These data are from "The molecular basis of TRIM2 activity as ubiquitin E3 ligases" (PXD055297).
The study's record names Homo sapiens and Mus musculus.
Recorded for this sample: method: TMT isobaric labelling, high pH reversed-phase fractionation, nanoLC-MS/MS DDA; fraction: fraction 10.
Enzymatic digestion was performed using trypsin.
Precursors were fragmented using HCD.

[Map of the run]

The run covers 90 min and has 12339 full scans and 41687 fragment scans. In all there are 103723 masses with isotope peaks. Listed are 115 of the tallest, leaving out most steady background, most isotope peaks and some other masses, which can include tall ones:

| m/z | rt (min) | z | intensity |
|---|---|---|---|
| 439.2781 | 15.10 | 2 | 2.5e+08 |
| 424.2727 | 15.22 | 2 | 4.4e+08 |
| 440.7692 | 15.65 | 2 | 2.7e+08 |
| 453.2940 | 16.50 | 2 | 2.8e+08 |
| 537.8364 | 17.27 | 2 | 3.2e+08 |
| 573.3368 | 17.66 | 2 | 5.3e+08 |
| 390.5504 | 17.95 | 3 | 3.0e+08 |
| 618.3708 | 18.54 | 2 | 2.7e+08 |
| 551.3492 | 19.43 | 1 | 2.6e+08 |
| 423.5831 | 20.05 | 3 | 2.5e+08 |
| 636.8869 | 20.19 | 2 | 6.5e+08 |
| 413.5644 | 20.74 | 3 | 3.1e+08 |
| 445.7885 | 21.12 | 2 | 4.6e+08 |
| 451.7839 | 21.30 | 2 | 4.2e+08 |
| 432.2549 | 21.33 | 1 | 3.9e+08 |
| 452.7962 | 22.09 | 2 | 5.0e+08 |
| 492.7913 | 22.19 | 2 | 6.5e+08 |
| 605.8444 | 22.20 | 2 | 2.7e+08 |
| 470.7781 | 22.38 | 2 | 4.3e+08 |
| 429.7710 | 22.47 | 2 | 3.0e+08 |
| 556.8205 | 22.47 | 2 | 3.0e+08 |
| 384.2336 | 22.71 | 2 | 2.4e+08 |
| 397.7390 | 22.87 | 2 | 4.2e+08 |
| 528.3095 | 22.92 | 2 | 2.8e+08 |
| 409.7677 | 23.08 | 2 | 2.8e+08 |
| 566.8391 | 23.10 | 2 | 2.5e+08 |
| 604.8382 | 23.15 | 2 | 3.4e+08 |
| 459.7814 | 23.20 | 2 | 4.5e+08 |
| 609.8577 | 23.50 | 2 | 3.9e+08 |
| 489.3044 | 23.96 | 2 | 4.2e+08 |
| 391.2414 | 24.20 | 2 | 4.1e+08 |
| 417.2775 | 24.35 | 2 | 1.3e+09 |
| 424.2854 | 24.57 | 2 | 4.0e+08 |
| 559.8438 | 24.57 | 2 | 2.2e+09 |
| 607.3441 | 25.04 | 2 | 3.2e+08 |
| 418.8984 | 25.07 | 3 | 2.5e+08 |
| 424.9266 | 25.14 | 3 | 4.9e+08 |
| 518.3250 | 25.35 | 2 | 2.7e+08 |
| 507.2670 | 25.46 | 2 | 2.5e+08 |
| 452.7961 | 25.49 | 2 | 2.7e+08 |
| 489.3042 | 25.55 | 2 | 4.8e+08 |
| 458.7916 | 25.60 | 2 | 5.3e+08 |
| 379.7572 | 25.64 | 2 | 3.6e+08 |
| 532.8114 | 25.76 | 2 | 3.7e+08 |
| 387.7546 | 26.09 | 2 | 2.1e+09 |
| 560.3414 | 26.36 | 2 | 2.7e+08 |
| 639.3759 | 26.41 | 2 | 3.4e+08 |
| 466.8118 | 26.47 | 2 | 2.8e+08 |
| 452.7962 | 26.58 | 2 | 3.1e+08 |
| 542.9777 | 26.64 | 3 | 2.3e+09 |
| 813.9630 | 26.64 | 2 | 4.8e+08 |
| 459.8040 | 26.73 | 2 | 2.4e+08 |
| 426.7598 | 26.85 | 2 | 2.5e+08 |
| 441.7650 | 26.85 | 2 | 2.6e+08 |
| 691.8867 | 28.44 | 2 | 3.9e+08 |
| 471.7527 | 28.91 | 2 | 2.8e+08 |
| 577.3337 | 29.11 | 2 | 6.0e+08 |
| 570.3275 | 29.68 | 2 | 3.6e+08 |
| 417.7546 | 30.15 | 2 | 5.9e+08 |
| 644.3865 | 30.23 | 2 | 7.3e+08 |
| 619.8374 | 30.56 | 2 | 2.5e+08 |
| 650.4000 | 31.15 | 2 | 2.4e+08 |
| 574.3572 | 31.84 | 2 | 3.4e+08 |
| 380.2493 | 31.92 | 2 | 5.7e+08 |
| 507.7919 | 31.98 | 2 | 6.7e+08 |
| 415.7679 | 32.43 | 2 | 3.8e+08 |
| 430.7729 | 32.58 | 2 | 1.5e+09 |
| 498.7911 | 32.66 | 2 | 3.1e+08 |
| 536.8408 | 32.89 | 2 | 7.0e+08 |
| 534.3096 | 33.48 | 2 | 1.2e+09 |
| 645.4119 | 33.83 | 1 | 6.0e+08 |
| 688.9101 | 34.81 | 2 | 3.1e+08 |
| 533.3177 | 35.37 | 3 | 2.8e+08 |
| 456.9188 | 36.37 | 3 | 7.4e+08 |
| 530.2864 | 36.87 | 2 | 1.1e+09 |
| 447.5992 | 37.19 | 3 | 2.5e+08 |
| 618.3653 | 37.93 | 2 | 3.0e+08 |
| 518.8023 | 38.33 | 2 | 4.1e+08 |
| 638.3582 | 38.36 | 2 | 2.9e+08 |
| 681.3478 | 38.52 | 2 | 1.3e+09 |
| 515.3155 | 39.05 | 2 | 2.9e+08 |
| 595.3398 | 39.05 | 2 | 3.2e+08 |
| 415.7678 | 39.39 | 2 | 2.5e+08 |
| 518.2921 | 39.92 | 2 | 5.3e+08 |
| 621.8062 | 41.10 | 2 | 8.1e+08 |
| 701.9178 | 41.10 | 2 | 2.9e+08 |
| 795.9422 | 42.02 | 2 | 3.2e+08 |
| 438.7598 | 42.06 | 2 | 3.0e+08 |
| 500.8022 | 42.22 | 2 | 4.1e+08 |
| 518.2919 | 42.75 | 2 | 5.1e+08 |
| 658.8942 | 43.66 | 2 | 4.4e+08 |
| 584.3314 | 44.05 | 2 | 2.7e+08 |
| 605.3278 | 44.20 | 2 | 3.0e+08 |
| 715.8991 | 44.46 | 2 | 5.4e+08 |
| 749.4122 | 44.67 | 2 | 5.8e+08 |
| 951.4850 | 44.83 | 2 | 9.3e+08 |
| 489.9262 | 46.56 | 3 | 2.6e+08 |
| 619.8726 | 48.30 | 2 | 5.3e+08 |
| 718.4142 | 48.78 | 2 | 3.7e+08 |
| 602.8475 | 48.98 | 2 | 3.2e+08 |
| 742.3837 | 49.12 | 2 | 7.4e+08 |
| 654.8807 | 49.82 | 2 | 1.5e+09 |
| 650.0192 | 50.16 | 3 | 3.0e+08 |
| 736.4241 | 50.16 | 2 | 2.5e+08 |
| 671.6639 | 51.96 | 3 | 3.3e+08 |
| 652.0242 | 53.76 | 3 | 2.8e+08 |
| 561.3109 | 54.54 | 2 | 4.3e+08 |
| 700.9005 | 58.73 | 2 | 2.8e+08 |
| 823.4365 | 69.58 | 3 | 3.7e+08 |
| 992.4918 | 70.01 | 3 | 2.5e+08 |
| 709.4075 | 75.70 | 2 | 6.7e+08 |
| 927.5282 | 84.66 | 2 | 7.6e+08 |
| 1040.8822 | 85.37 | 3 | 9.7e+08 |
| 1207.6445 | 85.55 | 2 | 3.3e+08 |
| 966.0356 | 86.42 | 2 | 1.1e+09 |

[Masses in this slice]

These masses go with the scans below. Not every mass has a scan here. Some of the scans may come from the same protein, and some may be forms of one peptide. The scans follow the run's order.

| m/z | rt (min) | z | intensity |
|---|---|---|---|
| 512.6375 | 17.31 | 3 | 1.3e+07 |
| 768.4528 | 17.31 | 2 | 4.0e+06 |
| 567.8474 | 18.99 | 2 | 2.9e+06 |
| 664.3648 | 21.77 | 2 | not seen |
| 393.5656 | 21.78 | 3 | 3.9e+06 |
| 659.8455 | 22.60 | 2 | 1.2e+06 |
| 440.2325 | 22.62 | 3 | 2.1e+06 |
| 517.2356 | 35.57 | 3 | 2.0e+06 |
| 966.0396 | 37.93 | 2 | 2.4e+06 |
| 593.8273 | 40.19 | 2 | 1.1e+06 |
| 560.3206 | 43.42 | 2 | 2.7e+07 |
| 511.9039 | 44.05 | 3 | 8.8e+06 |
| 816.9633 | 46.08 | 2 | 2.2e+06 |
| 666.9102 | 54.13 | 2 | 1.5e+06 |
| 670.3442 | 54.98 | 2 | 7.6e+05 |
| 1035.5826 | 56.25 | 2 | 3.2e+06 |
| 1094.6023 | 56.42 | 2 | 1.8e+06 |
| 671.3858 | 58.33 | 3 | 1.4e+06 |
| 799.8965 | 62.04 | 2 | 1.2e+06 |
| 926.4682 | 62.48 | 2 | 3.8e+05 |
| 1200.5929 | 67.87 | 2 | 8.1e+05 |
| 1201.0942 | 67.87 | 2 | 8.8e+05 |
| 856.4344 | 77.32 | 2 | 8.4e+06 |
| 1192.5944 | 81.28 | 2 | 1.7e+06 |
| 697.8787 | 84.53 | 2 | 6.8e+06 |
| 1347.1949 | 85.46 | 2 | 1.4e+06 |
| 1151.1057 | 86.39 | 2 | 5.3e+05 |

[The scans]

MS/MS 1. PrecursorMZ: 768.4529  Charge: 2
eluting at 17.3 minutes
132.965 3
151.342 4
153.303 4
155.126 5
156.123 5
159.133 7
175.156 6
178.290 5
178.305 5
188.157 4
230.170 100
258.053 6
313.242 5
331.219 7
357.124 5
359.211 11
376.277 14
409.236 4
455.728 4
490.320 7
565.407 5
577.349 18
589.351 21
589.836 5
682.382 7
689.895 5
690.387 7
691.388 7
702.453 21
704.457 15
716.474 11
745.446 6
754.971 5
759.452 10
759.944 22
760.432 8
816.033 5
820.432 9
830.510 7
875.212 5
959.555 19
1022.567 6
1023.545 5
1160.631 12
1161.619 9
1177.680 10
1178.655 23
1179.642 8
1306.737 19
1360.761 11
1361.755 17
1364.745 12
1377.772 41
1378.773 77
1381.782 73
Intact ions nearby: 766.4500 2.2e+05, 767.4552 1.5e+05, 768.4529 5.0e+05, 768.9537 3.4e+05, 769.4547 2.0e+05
Assignment: [TMT6plex]-EK[TMT6plex]NESNK[TMT6plex], probability 98%
Fragment matches: 230.170: whole tag, 331.219: a1, 359.211: b1, 376.277: y1, 490.320: y2, 577.349: y3, 589.351: y6++, 716.474: b2, 759.452: precursor-H2O++, 759.944: precursor-NH3++, 820.432: y5, 830.510: b3, 959.555: b4, 1160.631: b6, 1177.680: y6

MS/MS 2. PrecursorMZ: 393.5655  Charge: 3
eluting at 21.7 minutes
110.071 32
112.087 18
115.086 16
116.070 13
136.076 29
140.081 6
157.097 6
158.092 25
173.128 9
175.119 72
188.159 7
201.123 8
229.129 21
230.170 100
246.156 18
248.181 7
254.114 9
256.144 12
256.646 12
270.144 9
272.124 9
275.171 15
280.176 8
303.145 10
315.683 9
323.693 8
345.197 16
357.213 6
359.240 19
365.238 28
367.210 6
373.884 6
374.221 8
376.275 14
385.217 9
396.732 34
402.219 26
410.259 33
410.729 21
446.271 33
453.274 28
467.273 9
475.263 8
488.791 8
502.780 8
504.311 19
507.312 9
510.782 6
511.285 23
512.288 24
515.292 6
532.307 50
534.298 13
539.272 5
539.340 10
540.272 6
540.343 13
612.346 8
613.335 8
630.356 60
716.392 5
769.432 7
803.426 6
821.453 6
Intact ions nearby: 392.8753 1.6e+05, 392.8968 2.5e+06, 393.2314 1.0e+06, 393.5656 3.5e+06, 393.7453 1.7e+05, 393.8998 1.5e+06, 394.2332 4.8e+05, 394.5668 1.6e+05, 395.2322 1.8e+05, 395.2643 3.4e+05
Assignment: [TMT6plex]-YRPSSLAR, probability 99%
Fragment matches: 112.087: R-NH3 immonium, 136.076: Y immonium, 158.092: y1-NH3, 173.128: int. SL-CO, 175.119: y1, 201.123: int. SL, 229.129: y2-NH3, 230.170: whole tag, 246.156: y2, 254.114: int. PSS-H2O, 272.124: int. PSS, 275.171: b2++, 315.683: y6++, 359.240: y3, 365.238: a1, 367.210: b4++, 385.217: y7-NH3++, 402.219: b5-NH3++, 410.729: b5++, 446.271: y4, 467.273: b6++, 515.292: y5-H2O, 532.307: b2-NH3, 612.346: y6-H2O, 613.335: y6-NH3, 630.356: y6, 716.392: b4-NH3, 769.432: y7-NH3, 803.426: b5-NH3

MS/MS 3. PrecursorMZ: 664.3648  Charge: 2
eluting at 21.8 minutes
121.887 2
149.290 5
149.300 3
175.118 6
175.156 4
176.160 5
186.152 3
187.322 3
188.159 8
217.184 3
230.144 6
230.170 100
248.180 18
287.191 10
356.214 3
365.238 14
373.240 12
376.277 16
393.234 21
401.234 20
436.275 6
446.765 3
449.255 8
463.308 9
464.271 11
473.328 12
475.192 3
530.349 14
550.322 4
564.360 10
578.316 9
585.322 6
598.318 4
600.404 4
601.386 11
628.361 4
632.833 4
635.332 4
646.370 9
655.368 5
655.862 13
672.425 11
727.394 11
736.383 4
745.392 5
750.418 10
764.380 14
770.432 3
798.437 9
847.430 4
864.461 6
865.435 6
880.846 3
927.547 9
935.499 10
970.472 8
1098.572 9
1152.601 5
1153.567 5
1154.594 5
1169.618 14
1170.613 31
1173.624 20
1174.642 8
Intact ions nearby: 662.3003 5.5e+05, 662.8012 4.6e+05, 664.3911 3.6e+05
Assignment: [TMT6plex]-YANGETSK[TMT6plex], probability 99%
Fragment matches: 230.170: whole tag, 365.238: a1, 376.277: y1, 393.234: b1, 436.275: a2, 463.308: y2, 464.271: b2, 550.322: a3, 564.360: y3, 578.316: b3, 635.332: b4, 655.368: precursor-H2O++, 655.862: precursor-NH3++, 736.383: a5, 750.418: y5, 764.380: b5, 864.461: y6, 865.435: b6, 935.499: y7

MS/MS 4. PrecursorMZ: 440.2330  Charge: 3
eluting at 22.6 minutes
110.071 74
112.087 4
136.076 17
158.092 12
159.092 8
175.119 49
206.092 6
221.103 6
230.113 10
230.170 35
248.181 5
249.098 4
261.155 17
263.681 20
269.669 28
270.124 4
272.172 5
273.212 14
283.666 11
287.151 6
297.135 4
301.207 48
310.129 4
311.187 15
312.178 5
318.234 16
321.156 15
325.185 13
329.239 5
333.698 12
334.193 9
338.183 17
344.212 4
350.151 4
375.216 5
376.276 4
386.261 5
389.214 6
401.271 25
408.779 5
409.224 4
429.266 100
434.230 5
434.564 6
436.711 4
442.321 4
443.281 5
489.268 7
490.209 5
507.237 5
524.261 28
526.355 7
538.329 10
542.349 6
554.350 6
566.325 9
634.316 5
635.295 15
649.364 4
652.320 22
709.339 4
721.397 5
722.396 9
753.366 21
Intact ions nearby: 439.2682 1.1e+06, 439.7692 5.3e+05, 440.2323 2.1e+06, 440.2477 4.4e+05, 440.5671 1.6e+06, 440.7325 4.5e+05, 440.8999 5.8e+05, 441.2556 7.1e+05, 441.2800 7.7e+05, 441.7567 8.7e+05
Assignment: [TMT6plex]-AQHTQWYR, probability 99%
Fragment matches: 110.071: H immonium, 112.087: R-NH3 immonium, 136.076: Y immonium, 158.092: y1-NH3, 159.092: W immonium, 175.119: y1, 230.113: int. TQ, 230.170: whole tag, 273.212: a1, 283.666: b3++, 301.207: b1, 321.156: y2-NH3, 325.185: b4-H2O++, 334.193: b4++, 338.183: y2, 350.151: int. WY, 389.214: b5-H2O++, 401.271: a2, 429.266: b2, 434.230: precursor-H2O+++, 434.564: precursor-H2O+++ isotope, 436.711: y6-H2O++, 507.237: y3-NH3, 524.261: y3, 538.329: a3, 566.325: b3, 635.295: y4-NH3, 649.364: b4-H2O, 652.320: y4, 753.366: y5

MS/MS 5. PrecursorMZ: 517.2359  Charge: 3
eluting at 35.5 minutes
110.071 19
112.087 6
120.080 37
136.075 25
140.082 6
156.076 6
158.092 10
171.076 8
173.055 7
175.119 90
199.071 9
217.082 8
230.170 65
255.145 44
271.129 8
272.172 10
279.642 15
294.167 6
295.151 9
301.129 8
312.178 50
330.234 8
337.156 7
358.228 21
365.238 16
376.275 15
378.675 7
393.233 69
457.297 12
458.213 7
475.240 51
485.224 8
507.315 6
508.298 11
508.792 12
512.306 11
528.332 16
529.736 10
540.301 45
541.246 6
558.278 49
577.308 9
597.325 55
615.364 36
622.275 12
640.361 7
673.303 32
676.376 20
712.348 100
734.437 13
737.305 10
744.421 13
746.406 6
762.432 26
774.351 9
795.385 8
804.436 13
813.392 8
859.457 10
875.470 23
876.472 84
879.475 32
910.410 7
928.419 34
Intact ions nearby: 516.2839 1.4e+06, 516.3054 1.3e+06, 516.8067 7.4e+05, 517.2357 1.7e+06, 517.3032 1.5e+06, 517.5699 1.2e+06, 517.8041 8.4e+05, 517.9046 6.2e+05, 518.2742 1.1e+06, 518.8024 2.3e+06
Assignment: [TMT6plex]-YFGDTDM[Oxidation]YHR, probability 99%
Fragment matches: 110.071: H immonium, 112.087: R-NH3 immonium, 120.080: F immonium, 136.075: Y immonium, 158.092: y1-NH3, 173.055: int. GD, 175.119: y1, 199.071: int. DT-H2O, 217.082: int. DT, 230.170: whole tag, 294.167: y2-H2O, 295.151: y2-NH3, 301.129: int. YH, 312.178: y2, 365.238: a1, 393.233: b1, 458.213: y3-NH3, 475.240: y3, 512.306: a2, 540.301: b2, 558.278: y4-CH4SO, 597.325: b3, 622.275: y4, 673.303: y5-CH4SO, 712.348: b4, 737.305: y5, 774.351: y6-CH4SO, 795.385: b5-H2O, 813.392: b5, 910.410: b6-H2O, 928.419: b6

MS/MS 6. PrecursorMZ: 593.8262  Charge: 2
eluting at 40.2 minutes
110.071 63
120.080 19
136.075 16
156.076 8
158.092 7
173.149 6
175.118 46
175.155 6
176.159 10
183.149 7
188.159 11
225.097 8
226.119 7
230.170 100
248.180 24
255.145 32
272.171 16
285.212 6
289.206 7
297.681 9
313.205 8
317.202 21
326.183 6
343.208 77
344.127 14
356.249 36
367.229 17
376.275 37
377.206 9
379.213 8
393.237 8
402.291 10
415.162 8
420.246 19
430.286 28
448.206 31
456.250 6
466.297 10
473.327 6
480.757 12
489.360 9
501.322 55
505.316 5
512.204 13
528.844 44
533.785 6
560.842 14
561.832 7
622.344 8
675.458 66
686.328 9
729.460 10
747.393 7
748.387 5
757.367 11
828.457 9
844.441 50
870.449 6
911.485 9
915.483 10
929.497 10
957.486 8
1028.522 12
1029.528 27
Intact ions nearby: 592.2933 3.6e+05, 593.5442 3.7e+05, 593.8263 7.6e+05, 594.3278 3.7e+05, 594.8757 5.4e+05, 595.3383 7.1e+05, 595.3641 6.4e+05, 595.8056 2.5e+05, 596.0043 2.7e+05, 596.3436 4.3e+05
Assignment: [TMT6plex]-SLAPMDAPR, probability 99%
Fragment matches: 158.092: y1-NH3, 175.118: y1, 230.170: whole tag, 255.145: y2-NH3, 272.171: y2, 289.206: a1, 317.202: b1, 326.183: y3-NH3, 343.208: y3, 344.127: int. PMD, 402.291: a2, 415.162: int. APMD, 430.286: b2, 473.327: a3, 501.322: b3, 686.328: y6, 757.367: y7, 844.441: b6, 870.449: y8, 915.483: b7

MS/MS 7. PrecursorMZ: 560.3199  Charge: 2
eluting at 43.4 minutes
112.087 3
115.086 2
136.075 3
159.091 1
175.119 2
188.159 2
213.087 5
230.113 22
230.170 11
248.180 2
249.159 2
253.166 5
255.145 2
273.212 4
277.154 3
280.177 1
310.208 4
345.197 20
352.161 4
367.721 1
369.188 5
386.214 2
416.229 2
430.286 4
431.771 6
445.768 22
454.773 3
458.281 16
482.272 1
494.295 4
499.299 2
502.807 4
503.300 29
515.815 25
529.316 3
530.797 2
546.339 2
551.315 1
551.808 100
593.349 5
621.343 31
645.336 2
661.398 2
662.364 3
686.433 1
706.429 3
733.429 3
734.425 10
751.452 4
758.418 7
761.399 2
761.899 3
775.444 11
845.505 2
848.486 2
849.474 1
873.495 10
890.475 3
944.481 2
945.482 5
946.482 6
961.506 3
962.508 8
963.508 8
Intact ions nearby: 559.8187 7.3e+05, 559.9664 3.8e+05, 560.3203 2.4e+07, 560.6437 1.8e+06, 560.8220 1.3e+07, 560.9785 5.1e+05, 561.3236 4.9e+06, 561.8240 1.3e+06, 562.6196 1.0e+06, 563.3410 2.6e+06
Assignment: [TMT6plex]-DLYIRPN, probability 99%
Fragment matches: 112.087: R-NH3 immonium, 136.075: Y immonium, 213.087: y2-NH3, 230.113: y2, 230.170: whole tag, 249.159: int. LY-CO, 277.154: int. LY, 345.197: b1, 369.188: y3-NH3, 386.214: y3, 430.286: a2, 445.768: b5++, 458.281: b2, 482.272: y4-NH3, 494.295: b6++, 499.299: y4, 546.339: int. LYIR, 551.315: precursor-H2O++, 551.808: precursor-NH3++, 593.349: a3, 621.343: b3, 645.336: y5-NH3, 662.364: y5, 706.429: a4, 734.425: b4, 758.418: y6-NH3, 775.444: y6, 873.495: b5-NH3

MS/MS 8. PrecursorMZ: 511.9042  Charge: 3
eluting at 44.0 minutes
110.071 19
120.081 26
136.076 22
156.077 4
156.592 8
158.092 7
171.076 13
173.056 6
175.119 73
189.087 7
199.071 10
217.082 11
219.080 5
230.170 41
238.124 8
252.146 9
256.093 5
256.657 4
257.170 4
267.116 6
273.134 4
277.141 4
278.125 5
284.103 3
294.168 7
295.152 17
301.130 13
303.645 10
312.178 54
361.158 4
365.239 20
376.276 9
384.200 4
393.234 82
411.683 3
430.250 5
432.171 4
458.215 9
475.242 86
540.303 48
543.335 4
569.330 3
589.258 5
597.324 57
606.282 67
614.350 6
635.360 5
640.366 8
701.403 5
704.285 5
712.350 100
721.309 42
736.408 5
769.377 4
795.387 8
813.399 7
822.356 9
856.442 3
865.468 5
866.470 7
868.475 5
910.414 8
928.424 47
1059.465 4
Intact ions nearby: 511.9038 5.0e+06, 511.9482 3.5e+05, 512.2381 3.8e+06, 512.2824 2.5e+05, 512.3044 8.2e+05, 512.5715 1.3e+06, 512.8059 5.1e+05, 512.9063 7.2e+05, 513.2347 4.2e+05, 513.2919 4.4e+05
Against scan 5, the neutral mass is about 16.00 Da lighter. The peaks in common include that scan's b2, b3, b4, b5, b6, y1, y2 and y3. Shifted by that mass: that scan's y4 to 606.282, y5 to 721.309.
Assignment: [TMT6plex]-YFGDTDMYHR, probability 99%
Fragment matches: 110.071: H immonium, 120.081: F immonium, 136.076: Y immonium, 156.592: y2++, 158.092: y1-NH3, 173.056: int. GD, 175.119: y1, 189.087: int. DT-CO, 199.071: int. DT-H2O, 217.082: int. DT, 230.170: whole tag, 238.124: y3++, 273.134: int. YH-CO, 294.168: y2-H2O, 295.152: y2-NH3, 301.130: int. YH, 303.645: y4++, 312.178: y2, 361.158: y5++, 365.239: a1, 393.234: b1, 411.683: y6++, 432.171: int. MYH, 458.215: y3-NH3, 475.242: y3, 540.303: b2, 569.330: a3, 589.258: y4-NH3, 597.324: b3, 606.282: y4, 704.285: y5-NH3, 712.350: b4, 721.309: y5, 795.387: b5-H2O, 813.399: b5, 822.356: y6, 910.414: b6-H2O, 928.424: b6, 1059.465: b7

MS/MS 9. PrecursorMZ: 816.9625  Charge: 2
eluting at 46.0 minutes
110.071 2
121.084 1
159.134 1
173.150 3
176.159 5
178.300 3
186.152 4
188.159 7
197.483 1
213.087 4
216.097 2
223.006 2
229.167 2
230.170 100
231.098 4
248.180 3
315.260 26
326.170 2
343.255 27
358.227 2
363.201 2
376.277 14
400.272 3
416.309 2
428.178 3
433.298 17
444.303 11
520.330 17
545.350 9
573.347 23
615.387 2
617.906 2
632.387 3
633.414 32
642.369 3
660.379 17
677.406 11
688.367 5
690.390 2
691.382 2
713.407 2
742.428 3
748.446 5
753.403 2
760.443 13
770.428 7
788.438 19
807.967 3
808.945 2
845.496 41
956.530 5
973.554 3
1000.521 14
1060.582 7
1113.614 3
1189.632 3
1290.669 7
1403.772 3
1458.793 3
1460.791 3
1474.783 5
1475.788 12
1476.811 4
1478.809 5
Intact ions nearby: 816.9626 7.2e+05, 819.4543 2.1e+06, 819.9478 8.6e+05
Assignment: [TMT6plex]-ITESQPDLSGK[TMT6plex], probability 99%
Fragment matches: 213.087: int. PD, 216.097: int. SQ, 230.170: whole tag, 231.098: int. TE, 315.260: a1, 326.170: int. PDL, 343.255: b1, 376.277: y1, 416.309: a2, 428.178: int. SQPD, 433.298: y2, 444.303: b2, 520.330: y3, 545.350: a3, 573.347: b3, 632.387: a4, 633.414: y4, 642.369: b4-H2O, 660.379: b4, 748.446: y5, 760.443: a5, 770.428: b5-H2O, 788.438: b5, 807.967: precursor-H2O++, 845.496: y6, 956.530: y7-NH3, 973.554: y7, 1000.521: b7, 1060.582: y8, 1189.632: y9, 1290.669: y10

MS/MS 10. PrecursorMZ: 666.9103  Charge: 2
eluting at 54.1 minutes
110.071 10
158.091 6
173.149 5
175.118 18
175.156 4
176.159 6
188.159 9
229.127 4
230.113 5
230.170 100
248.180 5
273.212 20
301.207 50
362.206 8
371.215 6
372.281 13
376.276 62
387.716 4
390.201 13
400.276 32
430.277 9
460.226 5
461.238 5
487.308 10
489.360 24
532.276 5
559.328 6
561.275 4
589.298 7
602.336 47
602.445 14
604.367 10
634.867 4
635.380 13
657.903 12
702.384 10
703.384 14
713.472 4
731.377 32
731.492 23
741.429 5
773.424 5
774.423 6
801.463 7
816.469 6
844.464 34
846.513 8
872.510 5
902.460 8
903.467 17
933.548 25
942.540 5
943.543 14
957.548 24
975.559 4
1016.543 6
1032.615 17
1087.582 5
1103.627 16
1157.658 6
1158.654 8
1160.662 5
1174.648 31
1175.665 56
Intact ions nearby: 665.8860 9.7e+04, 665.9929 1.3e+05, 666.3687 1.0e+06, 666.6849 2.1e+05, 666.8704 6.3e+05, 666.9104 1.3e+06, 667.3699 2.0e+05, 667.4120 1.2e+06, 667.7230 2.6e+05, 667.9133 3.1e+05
Assignment: [TMT6plex]-AVSDELIK[TMT6plex], probability 99%
Fragment matches: 230.170: whole tag, 273.212: a1, 301.207: b1, 372.281: a2, 376.276: y1, 400.276: b2, 487.308: b3, 489.360: y2, 602.336: b4, 602.445: y3, 657.903: precursor-H2O++, 703.384: a5, 713.472: y4-H2O, 731.377: b5, 731.492: y4, 816.469: a6, 844.464: b6, 846.513: y5, 933.548: y6, 957.548: b7, 1032.615: y7

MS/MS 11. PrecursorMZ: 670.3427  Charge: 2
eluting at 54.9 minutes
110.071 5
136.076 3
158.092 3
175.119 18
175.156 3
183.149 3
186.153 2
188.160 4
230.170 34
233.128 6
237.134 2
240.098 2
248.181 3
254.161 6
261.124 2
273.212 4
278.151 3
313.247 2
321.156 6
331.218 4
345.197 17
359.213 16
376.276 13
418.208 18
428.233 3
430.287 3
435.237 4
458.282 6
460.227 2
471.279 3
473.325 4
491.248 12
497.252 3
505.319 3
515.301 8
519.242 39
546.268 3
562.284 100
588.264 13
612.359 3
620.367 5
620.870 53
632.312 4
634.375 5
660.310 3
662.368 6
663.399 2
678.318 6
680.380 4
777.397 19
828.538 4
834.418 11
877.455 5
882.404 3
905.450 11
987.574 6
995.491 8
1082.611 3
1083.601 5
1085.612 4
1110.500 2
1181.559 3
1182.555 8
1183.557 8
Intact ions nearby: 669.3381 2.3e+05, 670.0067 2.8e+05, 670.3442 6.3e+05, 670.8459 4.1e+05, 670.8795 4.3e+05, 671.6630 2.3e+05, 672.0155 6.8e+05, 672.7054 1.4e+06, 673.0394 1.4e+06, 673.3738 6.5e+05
Assignment: [TMT6plex]-DLGFN[Deamidated]GAPYR, probability 99%
Fragment matches: 136.076: Y immonium, 158.092: y1-NH3, 175.119: y1, 230.170: whole tag, 321.156: y2-NH3, 345.197: b1, 418.208: y3-NH3, 430.287: a2, 435.237: y3, 458.282: b2, 515.301: b3, 546.268: y5-NH3, 634.375: a4, 662.368: b4, 678.318: y6, 777.397: b5, 834.418: b6, 877.455: a7, 882.404: y8, 905.450: b7, 995.491: y9

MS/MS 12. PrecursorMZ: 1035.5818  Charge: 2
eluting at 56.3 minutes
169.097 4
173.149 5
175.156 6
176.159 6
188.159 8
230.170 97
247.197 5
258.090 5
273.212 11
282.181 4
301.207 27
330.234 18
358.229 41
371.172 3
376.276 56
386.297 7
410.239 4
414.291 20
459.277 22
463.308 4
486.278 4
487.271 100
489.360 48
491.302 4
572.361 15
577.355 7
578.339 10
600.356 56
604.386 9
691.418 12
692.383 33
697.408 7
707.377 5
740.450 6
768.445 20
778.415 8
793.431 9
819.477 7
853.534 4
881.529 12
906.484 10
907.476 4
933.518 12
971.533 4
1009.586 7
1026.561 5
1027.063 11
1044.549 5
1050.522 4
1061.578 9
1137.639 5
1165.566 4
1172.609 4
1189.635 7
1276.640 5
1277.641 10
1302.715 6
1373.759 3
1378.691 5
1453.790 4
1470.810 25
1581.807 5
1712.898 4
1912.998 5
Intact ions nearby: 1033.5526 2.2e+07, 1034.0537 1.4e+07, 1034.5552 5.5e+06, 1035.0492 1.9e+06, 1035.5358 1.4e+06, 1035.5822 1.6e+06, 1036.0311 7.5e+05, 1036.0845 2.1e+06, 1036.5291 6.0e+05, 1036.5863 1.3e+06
Assignment: [TMT6plex]-QELPALQQNQSDLK[TMT6plex], probability 99%
Fragment matches: 169.097: int. PA, 230.170: whole tag, 282.181: int. LPA, 330.234: a1, 358.229: b1, 376.276: y1, 410.239: int. PALQ, 459.277: a2, 487.271: b2, 489.360: y2, 572.361: a3, 600.356: b3, 604.386: y3, 691.418: y4, 697.408: b4, 740.450: a5, 768.445: b5, 819.477: y5, 853.534: a6, 881.529: b6, 933.518: y6, 1009.586: b7, 1027.063: precursor-NH3++, 1044.549: y7-NH3, 1061.578: y7, 1137.639: b8, 1172.609: y8-NH3, 1189.635: y8, 1302.715: y9, 1373.759: y10, 1453.790: y11-NH3, 1470.810: y11, 1581.807: b12
Looks chimeric with: [TMT6plex]-AIYDTPC[Carbamidomethyl]IQAESDK[TMT6plex], 2+, precursor 1035.03. Ions: 414.291: b2, 491.302: y2, 577.355: b3, 692.383: b4, 707.377: y4, 778.415: y5, 793.431: b5, 1276.640: y9

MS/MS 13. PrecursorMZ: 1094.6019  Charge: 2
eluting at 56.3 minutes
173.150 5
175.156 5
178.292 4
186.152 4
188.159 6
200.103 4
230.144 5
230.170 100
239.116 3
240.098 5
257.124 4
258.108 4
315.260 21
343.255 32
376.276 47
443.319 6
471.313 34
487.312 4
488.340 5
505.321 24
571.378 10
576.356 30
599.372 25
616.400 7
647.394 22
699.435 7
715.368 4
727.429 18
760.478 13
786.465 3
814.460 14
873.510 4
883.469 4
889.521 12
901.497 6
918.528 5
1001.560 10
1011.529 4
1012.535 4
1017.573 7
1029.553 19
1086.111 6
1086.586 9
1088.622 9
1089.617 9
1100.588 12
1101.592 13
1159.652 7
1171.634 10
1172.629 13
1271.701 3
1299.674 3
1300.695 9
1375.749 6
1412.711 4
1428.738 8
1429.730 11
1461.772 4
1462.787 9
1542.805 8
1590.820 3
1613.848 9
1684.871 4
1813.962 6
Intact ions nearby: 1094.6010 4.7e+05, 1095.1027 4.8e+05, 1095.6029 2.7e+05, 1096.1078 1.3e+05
Assignment: [TMT6plex]-LQQQSSQAAQELAAEK[TMT6plex], probability 99%
Fragment matches: 200.103: int. QA, 230.170: whole tag, 240.098: int. QE-H2O, 257.124: int. QQ, 258.108: int. QE, 315.260: a1, 343.255: b1, 376.276: y1, 443.319: a2, 471.313: b2, 487.312: y2-H2O, 505.321: y2, 571.378: a3, 576.356: y3, 599.372: b3, 647.394: y4, 699.435: a4, 727.429: b4, 760.478: y5, 786.465: a5, 814.460: b5, 889.521: y6, 901.497: b6, 1001.560: a7, 1011.529: b7-H2O, 1012.535: b7-NH3, 1017.573: y7, 1029.553: b7, 1088.622: y8, 1089.617: y8 isotope, 1100.588: b8, 1101.592: b8 isotope, 1159.652: y9, 1171.634: b9, 1172.629: b9 isotope, 1299.674: b10, 1428.738: b11, 1429.730: b11 isotope, 1461.772: y12

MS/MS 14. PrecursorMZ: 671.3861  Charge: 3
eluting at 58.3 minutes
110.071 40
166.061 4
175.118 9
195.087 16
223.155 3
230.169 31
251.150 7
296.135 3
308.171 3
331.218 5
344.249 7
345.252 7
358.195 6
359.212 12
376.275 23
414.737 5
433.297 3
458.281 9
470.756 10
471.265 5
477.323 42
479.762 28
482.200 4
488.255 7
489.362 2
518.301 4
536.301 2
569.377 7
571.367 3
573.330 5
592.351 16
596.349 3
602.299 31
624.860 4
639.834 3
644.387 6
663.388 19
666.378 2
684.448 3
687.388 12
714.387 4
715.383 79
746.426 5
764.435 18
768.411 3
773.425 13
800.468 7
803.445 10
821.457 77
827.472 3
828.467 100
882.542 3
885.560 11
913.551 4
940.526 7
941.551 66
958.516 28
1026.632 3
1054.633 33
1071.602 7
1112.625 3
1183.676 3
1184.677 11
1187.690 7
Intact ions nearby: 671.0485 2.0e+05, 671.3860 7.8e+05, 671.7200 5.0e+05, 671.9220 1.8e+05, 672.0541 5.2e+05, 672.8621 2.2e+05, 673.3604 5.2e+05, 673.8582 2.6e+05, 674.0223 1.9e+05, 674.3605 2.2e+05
Assignment: [TMT6plex]-EENLLIIHGTADTK[TMT6plex], probability 65%; or [TMT6plex]-EENILIIHGTADTK[TMT6plex], probability 30%
These differ only by I and L, which have the same mass.
Fragment matches for the first candidate: 110.071: H immonium, 195.087: int. HG, 223.155: int. IH-CO, 230.169: whole tag, 251.150: int. IH, 296.135: int. HGT, 308.171: int. IHG, 331.218: a1, 359.212: b1, 376.275: y1, 470.756: y7-H2O++, 477.323: y2, 479.762: y7++, 488.255: b2, 536.301: y8++, 592.351: y3, 596.349: b8++, 602.299: b3, 624.860: b9++, 663.388: y4, 666.378: b10-H2O++, 687.388: a4, 715.383: b4, 746.426: y5-H2O, 764.435: y5, 768.411: b12++, 800.468: a5, 803.445: y6-H2O, 821.457: y6, 827.472: y13++, 828.467: b5, 913.551: a6, 941.551: b6, 958.516: y7, 1054.633: b7, 1071.602: y8, 1184.677: y9

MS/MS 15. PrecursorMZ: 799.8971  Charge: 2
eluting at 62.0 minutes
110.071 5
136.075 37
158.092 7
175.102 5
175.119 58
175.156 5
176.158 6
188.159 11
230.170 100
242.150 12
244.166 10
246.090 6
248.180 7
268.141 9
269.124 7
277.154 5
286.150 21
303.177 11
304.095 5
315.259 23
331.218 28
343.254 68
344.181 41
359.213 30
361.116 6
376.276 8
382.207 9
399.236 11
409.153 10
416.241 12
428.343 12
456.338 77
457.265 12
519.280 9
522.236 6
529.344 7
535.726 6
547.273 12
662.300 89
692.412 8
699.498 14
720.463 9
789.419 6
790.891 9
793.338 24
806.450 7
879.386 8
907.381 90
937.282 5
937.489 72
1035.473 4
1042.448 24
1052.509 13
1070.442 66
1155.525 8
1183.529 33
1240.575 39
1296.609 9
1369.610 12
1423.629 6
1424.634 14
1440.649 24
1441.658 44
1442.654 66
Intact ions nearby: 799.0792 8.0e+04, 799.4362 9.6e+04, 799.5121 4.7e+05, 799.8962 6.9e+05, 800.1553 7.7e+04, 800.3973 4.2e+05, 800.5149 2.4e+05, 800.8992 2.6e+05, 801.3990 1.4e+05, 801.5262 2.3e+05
Assignment: [TMT6plex]-EGMDMNYIIQR, probability 99%
Fragment matches: 136.075: Y immonium, 158.092: y1-NH3, 175.119: y1, 230.170: whole tag, 242.150: int. IQ, 246.090: int. MN, 277.154: int. YI, 286.150: y2-NH3, 303.177: y2, 304.095: int. GMD, 331.218: a1, 359.213: b1, 361.116: int. DMN, 399.236: y3-NH3, 409.153: int. MNY, 519.280: a3, 522.236: int. MNYI, 529.344: y4, 547.273: b3, 662.300: b4, 692.412: y5, 789.419: y6-NH3, 790.891: precursor-H2O++, 793.338: b5, 806.450: y6, 879.386: a6, 907.381: b6, 937.489: y7, 1042.448: a7, 1052.509: y8, 1070.442: b7, 1183.529: b8, 1240.575: y10, 1296.609: b9

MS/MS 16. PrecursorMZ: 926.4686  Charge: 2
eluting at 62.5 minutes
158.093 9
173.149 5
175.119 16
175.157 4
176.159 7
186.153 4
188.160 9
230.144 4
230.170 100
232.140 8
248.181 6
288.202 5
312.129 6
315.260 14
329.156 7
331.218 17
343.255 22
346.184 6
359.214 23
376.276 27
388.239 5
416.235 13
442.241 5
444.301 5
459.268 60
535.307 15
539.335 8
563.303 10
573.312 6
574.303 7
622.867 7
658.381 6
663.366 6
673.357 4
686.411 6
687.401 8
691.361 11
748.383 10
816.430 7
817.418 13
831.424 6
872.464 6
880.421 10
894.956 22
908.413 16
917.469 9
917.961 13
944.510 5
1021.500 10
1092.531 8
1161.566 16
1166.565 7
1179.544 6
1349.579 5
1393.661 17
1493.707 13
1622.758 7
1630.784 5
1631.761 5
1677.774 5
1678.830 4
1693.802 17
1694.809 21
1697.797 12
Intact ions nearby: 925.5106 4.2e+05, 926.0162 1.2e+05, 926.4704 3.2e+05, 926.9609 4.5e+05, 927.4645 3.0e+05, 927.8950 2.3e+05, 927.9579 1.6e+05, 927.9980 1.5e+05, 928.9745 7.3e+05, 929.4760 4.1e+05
Assignment: [TMT6plex]-EGFQGC[Carbamidomethyl]LASVDLNGR, probability 90%
Fragment matches: 158.093: y1-NH3, 175.119: y1, 230.170: whole tag, 232.140: y2, 329.156: y3-NH3, 331.218: a1, 346.184: y3, 359.214: b1, 388.239: a2, 416.235: b2, 442.241: y4-NH3, 459.268: y4, 535.307: a3, 563.303: b3, 663.366: a4, 673.357: y6, 691.361: b4, 748.383: b5, 831.424: y8, 880.421: a6, 908.413: b6, 917.469: precursor-H2O++, 917.961: precursor-NH3++, 944.510: y9, 1021.500: b7, 1092.531: b8, 1161.566: y11, 1393.661: b11, 1493.707: y14

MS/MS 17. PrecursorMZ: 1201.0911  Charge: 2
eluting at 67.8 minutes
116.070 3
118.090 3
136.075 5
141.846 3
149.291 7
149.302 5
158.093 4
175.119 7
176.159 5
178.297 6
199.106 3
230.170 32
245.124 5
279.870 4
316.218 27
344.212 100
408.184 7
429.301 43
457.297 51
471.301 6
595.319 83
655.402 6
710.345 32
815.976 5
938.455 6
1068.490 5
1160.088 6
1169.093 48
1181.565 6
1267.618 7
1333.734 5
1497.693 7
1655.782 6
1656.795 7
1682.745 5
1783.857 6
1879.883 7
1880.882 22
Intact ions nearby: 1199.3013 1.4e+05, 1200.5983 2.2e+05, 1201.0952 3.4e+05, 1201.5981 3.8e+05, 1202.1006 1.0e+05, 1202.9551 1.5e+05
Assignment: [TMT6plex]-NLPTM[Oxidation]TTESLEIDDGLYSR via the M+1 peak, probability 99%
Fragment matches: 136.075: Y immonium, 158.093: y1-NH3, 175.119: y1, 199.106: int. PT, 230.170: whole tag, 245.124: y2-NH3, 316.218: a1, 344.212: b1, 408.184: y3-NH3, 429.301: a2, 457.297: b2, 595.319: y5, 655.402: b4, 710.345: y6, 938.455: y8, 1267.618: y11, 1497.693: y13, 1879.883: y17-CH4SO, 1880.882: y17-CH4SO isotope

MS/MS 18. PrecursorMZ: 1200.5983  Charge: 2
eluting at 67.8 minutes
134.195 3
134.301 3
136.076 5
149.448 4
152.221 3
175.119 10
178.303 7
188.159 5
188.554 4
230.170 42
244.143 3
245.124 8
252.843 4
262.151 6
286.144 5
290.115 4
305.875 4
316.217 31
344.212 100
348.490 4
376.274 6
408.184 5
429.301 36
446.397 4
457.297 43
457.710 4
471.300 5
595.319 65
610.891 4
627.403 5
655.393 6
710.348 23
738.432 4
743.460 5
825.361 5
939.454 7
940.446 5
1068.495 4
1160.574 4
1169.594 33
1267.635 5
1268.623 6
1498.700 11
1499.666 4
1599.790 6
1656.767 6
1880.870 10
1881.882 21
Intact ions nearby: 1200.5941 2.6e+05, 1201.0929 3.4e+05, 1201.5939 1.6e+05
Assignment: [TMT6plex]-NLPTM[Oxidation]TTESLEIDDGLYSR, probability 99%
Fragment matches: 136.076: Y immonium, 175.119: y1, 230.170: whole tag, 244.143: y2-H2O, 245.124: y2-NH3, 262.151: y2, 316.217: a1, 344.212: b1, 408.184: y3-NH3, 429.301: a2, 457.297: b2, 595.319: y5, 627.403: a4, 655.393: b4, 710.348: y6, 738.432: b5-CH4SO

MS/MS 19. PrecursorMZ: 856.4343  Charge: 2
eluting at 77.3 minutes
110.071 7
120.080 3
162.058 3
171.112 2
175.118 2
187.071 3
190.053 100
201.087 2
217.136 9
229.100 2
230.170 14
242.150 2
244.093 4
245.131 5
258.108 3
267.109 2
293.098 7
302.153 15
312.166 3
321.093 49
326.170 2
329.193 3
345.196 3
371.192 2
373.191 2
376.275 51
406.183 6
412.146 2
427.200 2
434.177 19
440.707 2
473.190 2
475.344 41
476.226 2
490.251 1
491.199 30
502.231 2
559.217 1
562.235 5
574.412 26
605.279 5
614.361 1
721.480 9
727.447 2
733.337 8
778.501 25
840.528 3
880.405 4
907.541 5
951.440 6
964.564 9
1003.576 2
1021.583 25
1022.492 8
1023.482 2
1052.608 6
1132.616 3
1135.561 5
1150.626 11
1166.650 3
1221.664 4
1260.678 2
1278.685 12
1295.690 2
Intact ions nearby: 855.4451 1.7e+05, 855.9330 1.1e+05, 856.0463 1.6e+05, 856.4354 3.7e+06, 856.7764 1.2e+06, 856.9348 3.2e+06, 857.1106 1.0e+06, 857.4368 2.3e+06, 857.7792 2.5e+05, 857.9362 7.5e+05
Assignment: [Acetyl]-M[Oxidation]MLGAEGGEGFVVK[TMT6plex], probability 98%
Fragment matches: 120.080: F immonium, 162.058: a1, 171.112: int. LG, 187.071: int. EG, 190.053: b1, 201.087: int. AE, 217.136: int. ML-CO, 230.170: whole tag, 242.150: int. LGA, 244.093: int. EGG, 245.131: int. ML, 258.108: int. GAE, 293.098: a2, 302.153: int. MLG, 321.093: b2, 371.192: int. LGAE, 373.191: int. MLGA, 376.275: y1, 406.183: a3, 427.200: b4-CH4SO, 434.177: b3, 473.190: b4-H2O, 475.344: y2, 491.199: b4, 562.235: b5, 574.412: y3, 721.480: y4, 778.501: y5, 907.541: y6, 964.564: y7, 1003.576: y8-H2O, 1021.583: y8, 1132.616: y9-H2O, 1150.626: y9, 1221.664: y10, 1260.678: y11-H2O, 1278.685: y11
Looks chimeric with: [TMT6plex]-MEDQFAALHENPDIIIATPGR, 3+, precursor 856.44. Ions: 175.118: y1, 329.193: y3, 490.251: b2, 605.279: b3, 614.361: y6, 727.447: y7, 733.337: b4, 840.528: y8, 880.405: b5, 951.440: b6, 1052.608: y10, 1135.561: b8, 1166.650: y11, 1295.690: y12

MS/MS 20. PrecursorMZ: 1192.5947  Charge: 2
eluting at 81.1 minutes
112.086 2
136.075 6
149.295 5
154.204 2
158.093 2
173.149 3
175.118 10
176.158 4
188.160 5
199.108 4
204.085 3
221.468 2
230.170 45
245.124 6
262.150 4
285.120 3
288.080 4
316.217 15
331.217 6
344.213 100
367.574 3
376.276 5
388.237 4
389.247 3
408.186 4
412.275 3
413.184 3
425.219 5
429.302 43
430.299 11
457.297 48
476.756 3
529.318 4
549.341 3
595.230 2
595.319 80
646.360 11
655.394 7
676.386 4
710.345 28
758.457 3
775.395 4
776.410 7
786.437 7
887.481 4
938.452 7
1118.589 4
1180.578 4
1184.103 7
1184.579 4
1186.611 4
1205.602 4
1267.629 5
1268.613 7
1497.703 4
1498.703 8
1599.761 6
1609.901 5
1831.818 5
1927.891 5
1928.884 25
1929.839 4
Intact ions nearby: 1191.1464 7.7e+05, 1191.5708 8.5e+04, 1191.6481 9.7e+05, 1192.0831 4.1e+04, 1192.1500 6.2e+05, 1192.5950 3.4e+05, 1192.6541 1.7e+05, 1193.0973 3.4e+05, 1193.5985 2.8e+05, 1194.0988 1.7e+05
Compared with scan 18, the neutral mass is about 16.01 Da lighter. The peaks in common include scan 18's b1, b2, b4, y1, y2, y5 and y6.
Assignment: [TMT6plex]-NLPTMTTESLEIDDGLYSR, probability 99%
Fragment matches: 112.086: R-NH3 immonium, 136.075: Y immonium, 158.093: y1-NH3, 175.118: y1, 199.108: int. PT, 230.170: whole tag, 245.124: y2-NH3, 262.150: y2, 288.080: int. DDG, 316.217: a1, 344.213: b1, 408.186: y3-NH3, 425.219: y3, 429.302: a2, 457.297: b2, 595.319: y5, 655.394: b4, 710.345: y6, 786.437: b5, 887.481: b6, 938.452: y8, 1180.578: y10, 1267.629: y11, 1497.703: y13, 1927.891: y17

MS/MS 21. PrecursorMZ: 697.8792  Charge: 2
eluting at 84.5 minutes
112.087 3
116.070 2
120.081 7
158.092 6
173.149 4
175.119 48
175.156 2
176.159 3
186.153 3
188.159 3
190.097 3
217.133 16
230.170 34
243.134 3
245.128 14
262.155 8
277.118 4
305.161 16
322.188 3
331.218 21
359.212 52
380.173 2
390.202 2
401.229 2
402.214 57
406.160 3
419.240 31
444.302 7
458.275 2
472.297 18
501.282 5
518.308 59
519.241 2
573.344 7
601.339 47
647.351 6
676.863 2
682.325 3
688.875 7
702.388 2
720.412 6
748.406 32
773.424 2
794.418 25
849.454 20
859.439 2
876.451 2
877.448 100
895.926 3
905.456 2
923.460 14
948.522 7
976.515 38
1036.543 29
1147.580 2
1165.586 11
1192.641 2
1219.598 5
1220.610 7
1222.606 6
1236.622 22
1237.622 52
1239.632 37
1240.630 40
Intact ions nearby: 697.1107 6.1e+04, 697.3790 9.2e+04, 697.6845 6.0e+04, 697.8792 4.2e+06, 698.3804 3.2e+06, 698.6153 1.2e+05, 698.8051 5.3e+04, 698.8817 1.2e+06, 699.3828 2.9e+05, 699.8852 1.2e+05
Assignment: [TMT6plex]-ELEFEVPFR, probability 99%
Fragment matches: 112.087: R-NH3 immonium, 120.081: F immonium, 158.092: y1-NH3, 175.119: y1, 217.133: int. PF-CO, 230.170: whole tag, 243.134: int. LE, 245.128: int. PF, 277.118: int. EF, 305.161: y2-NH3, 322.188: y2, 331.218: a1, 359.212: b1, 390.202: int. LEF, 401.229: y3-H2O, 402.214: y3-NH3, 406.160: int. EFE, 419.240: y3, 444.302: a2, 472.297: b2, 501.282: y4-NH3, 518.308: y4, 519.241: int. LEFE, 573.344: a3, 601.339: b3, 647.351: y5, 688.875: precursor-H2O++, 720.412: a4, 748.406: b4, 794.418: y6, 849.454: a5, 859.439: b5-H2O, 877.448: b5, 905.456: y7-H2O, 923.460: y7, 948.522: a6, 976.515: b6, 1036.543: y8

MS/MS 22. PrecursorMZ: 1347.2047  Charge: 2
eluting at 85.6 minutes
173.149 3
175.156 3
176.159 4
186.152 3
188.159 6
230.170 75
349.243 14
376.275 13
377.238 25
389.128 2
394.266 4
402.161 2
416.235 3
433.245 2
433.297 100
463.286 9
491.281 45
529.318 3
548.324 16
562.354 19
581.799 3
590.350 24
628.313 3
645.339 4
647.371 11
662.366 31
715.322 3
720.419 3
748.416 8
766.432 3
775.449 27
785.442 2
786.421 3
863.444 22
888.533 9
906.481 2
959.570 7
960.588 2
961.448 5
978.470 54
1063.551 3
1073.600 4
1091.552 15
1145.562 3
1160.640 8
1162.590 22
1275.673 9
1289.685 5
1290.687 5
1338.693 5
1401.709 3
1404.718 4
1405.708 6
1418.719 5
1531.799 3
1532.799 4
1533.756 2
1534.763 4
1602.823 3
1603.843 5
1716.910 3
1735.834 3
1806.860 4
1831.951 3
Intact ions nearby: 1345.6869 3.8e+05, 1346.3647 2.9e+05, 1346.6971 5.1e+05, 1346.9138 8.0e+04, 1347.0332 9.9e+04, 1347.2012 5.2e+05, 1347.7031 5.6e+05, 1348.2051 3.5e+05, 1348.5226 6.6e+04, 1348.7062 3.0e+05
Assignment: [TMT6plex]-FNVGTDDIAIEESNAIINDGK[TMT6plex], probability 99%
Fragment matches: 230.170: whole tag, 349.243: a1, 376.275: y1, 377.238: b1, 389.128: int. GTDD, 402.161: int. ESNA, 433.297: y2, 463.286: a2, 491.281: b2, 548.324: y3, 562.354: a3, 590.350: b3, 645.339: y10++, 647.371: b4, 662.366: y4, 720.419: a5, 748.416: b5, 775.449: y5, 863.444: b6, 888.533: y6, 959.570: y7, 961.448: b7-NH3, 978.470: b7, 1073.600: y8, 1091.552: b8, 1145.562: b9-NH3, 1160.640: y9, 1162.590: b9, 1275.673: b10, 1289.685: y10, 1290.687: y10 isotope, 1338.693: precursor-NH3++, 1401.709: y11-NH3, 1404.718: b11, 1418.719: y11, 1531.799: y12, 1532.799: y12 isotope, 1533.756: b12, 1534.763: b12 isotope

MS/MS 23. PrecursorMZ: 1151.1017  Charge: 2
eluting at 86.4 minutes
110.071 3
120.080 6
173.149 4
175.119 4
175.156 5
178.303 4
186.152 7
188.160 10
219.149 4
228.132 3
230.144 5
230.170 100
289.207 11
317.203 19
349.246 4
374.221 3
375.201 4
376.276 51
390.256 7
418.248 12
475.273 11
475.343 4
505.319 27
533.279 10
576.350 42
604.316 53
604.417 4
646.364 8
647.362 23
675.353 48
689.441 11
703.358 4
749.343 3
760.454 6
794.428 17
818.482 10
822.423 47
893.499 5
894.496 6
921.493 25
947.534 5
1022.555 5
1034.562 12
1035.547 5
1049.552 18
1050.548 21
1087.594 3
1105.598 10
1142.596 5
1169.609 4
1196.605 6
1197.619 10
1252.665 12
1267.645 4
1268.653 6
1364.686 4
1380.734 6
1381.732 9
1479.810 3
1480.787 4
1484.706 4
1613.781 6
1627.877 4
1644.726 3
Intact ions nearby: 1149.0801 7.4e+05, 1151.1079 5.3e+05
Assignment: [TMT6plex]-STGEAFVQFASQ[Deamidated]EIAEK[TMT6plex], probability 99%
Fragment matches: 120.080: F immonium, 230.170: whole tag, 289.207: a1, 317.203: b1, 375.201: int. FVQ, 376.276: y1, 390.256: a2, 418.248: b2, 475.273: b3, 505.319: y2, 576.350: y3, 604.316: b4, 647.362: a5, 675.353: b5, 689.441: y4, 794.428: a6, 818.482: y5, 822.423: b6, 893.499: a7, 921.493: b7, 947.534: y6, 1034.562: y7, 1049.552: b8, 1050.548: b8 isotope, 1087.594: y8-H2O, 1105.598: y8, 1142.596: precursor-NH3++, 1196.605: b9, 1252.665: y9, 1267.645: b10, 1268.653: b10 isotope, 1380.734: y10, 1381.732: y10 isotope, 1479.810: y11

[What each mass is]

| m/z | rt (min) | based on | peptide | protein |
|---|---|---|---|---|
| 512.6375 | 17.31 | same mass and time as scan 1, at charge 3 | [TMT6plex]-EK[TMT6plex]NESNK[TMT6plex] | Supt16h |
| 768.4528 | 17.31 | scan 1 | [TMT6plex]-EK[TMT6plex]NESNK[TMT6plex] | Supt16h |
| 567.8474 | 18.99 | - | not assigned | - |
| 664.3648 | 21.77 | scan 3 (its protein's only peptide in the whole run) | [TMT6plex]-YANGETSK[TMT6plex] | Zmym3 (rests on one peptide) |
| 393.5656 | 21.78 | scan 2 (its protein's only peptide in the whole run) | [TMT6plex]-YRPSSLAR | Rfc3 (rests on one peptide) |
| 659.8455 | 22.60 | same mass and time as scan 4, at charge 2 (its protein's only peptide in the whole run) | [TMT6plex]-AQHTQWYR | Rab11fip5 (rests on one peptide) |
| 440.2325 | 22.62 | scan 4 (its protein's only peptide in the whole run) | [TMT6plex]-AQHTQWYR | Rab11fip5 (rests on one peptide) |
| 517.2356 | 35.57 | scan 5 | [TMT6plex]-YFGDTDM[Oxidation]YHR | Dnajb12 |
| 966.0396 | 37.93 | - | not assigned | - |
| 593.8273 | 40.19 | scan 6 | [TMT6plex]-SLAPMDAPR | Klhl9 (or a close relative) |
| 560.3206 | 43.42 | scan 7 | [TMT6plex]-DLYIRPN | Supt16h |
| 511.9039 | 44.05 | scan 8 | [TMT6plex]-YFGDTDMYHR | Dnajb12 |
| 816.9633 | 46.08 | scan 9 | [TMT6plex]-ITESQPDLSGK[TMT6plex] | Eif2b1 |
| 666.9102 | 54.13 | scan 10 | [TMT6plex]-AVSDELIK[TMT6plex] | Eif2b1 |
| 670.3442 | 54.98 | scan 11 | [TMT6plex]-DLGFN[Deamidated]GAPYR | Supt16h |
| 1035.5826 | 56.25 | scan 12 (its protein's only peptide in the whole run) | [TMT6plex]-QELPALQQNQSDLK[TMT6plex] | Macf1 (rests on one peptide) |
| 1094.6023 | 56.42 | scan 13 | [TMT6plex]-LQQQSSQAAQELAAEK[TMT6plex] | Eea1 |
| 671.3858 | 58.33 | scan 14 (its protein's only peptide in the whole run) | [TMT6plex]-EENLLIIHGTADTK[TMT6plex] (I or L uncertain) | Dpp10 (rests on one peptide) |
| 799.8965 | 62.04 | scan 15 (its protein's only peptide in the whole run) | [TMT6plex]-EGMDMNYIIQR | Sap30bp (rests on one peptide) |
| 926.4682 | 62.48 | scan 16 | [TMT6plex]-EGFQGC[Carbamidomethyl]LASVDLNGR | Nrxn1 |
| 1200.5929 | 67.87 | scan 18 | [TMT6plex]-NLPTM[Oxidation]TTESLEIDDGLYSR | Uba6 |
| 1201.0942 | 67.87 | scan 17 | [TMT6plex]-NLPTM[Oxidation]TTESLEIDDGLYSR via the M+1 peak | Uba6 |
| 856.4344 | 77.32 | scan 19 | [Acetyl]-M[Oxidation]MLGAEGGEGFVVK[TMT6plex] | Hnrnph1 |
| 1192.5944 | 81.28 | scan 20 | [TMT6plex]-NLPTMTTESLEIDDGLYSR | Uba6 |
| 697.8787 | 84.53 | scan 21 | [TMT6plex]-ELEFEVPFR | Supt16h |
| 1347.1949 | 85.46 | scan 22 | [TMT6plex]-FNVGTDDIAIEESNAIINDGK[TMT6plex] | Nrxn1 |
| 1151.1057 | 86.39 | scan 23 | [TMT6plex]-STGEAFVQFASQ[Deamidated]EIAEK[TMT6plex] | Hnrnph1 (or a close relative) |

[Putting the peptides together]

- Scans 1, 7, 11 and 21: 4 peptides of FACT complex subunit SPT16 (Supt16h, Q920B9). These scans cover residues 109-115, 664-670 and 794-812 of its 1047 residues.
- Scans 9 and 10: 2 peptides of Translation initiation factor eIF2B subunit alpha (Eif2b1, Q99LC8). These scans cover residues 152-162 and 295-302 of its 305 residues.
- Scans 16 and 22: 2 peptides of Neurexin-1 (Nrxn1, Q9CS84). These scans cover residues 1054-1068 and 1198-1218 of its 1514 residues.
- Scans 19 and 23: 2 peptides of Heterogeneous nuclear ribonucleoprotein H (Hnrnph1, O35737). These scans cover residues 1-14 and 151-167 of its 449 residues. 1 of the peptides could also come from a close relative.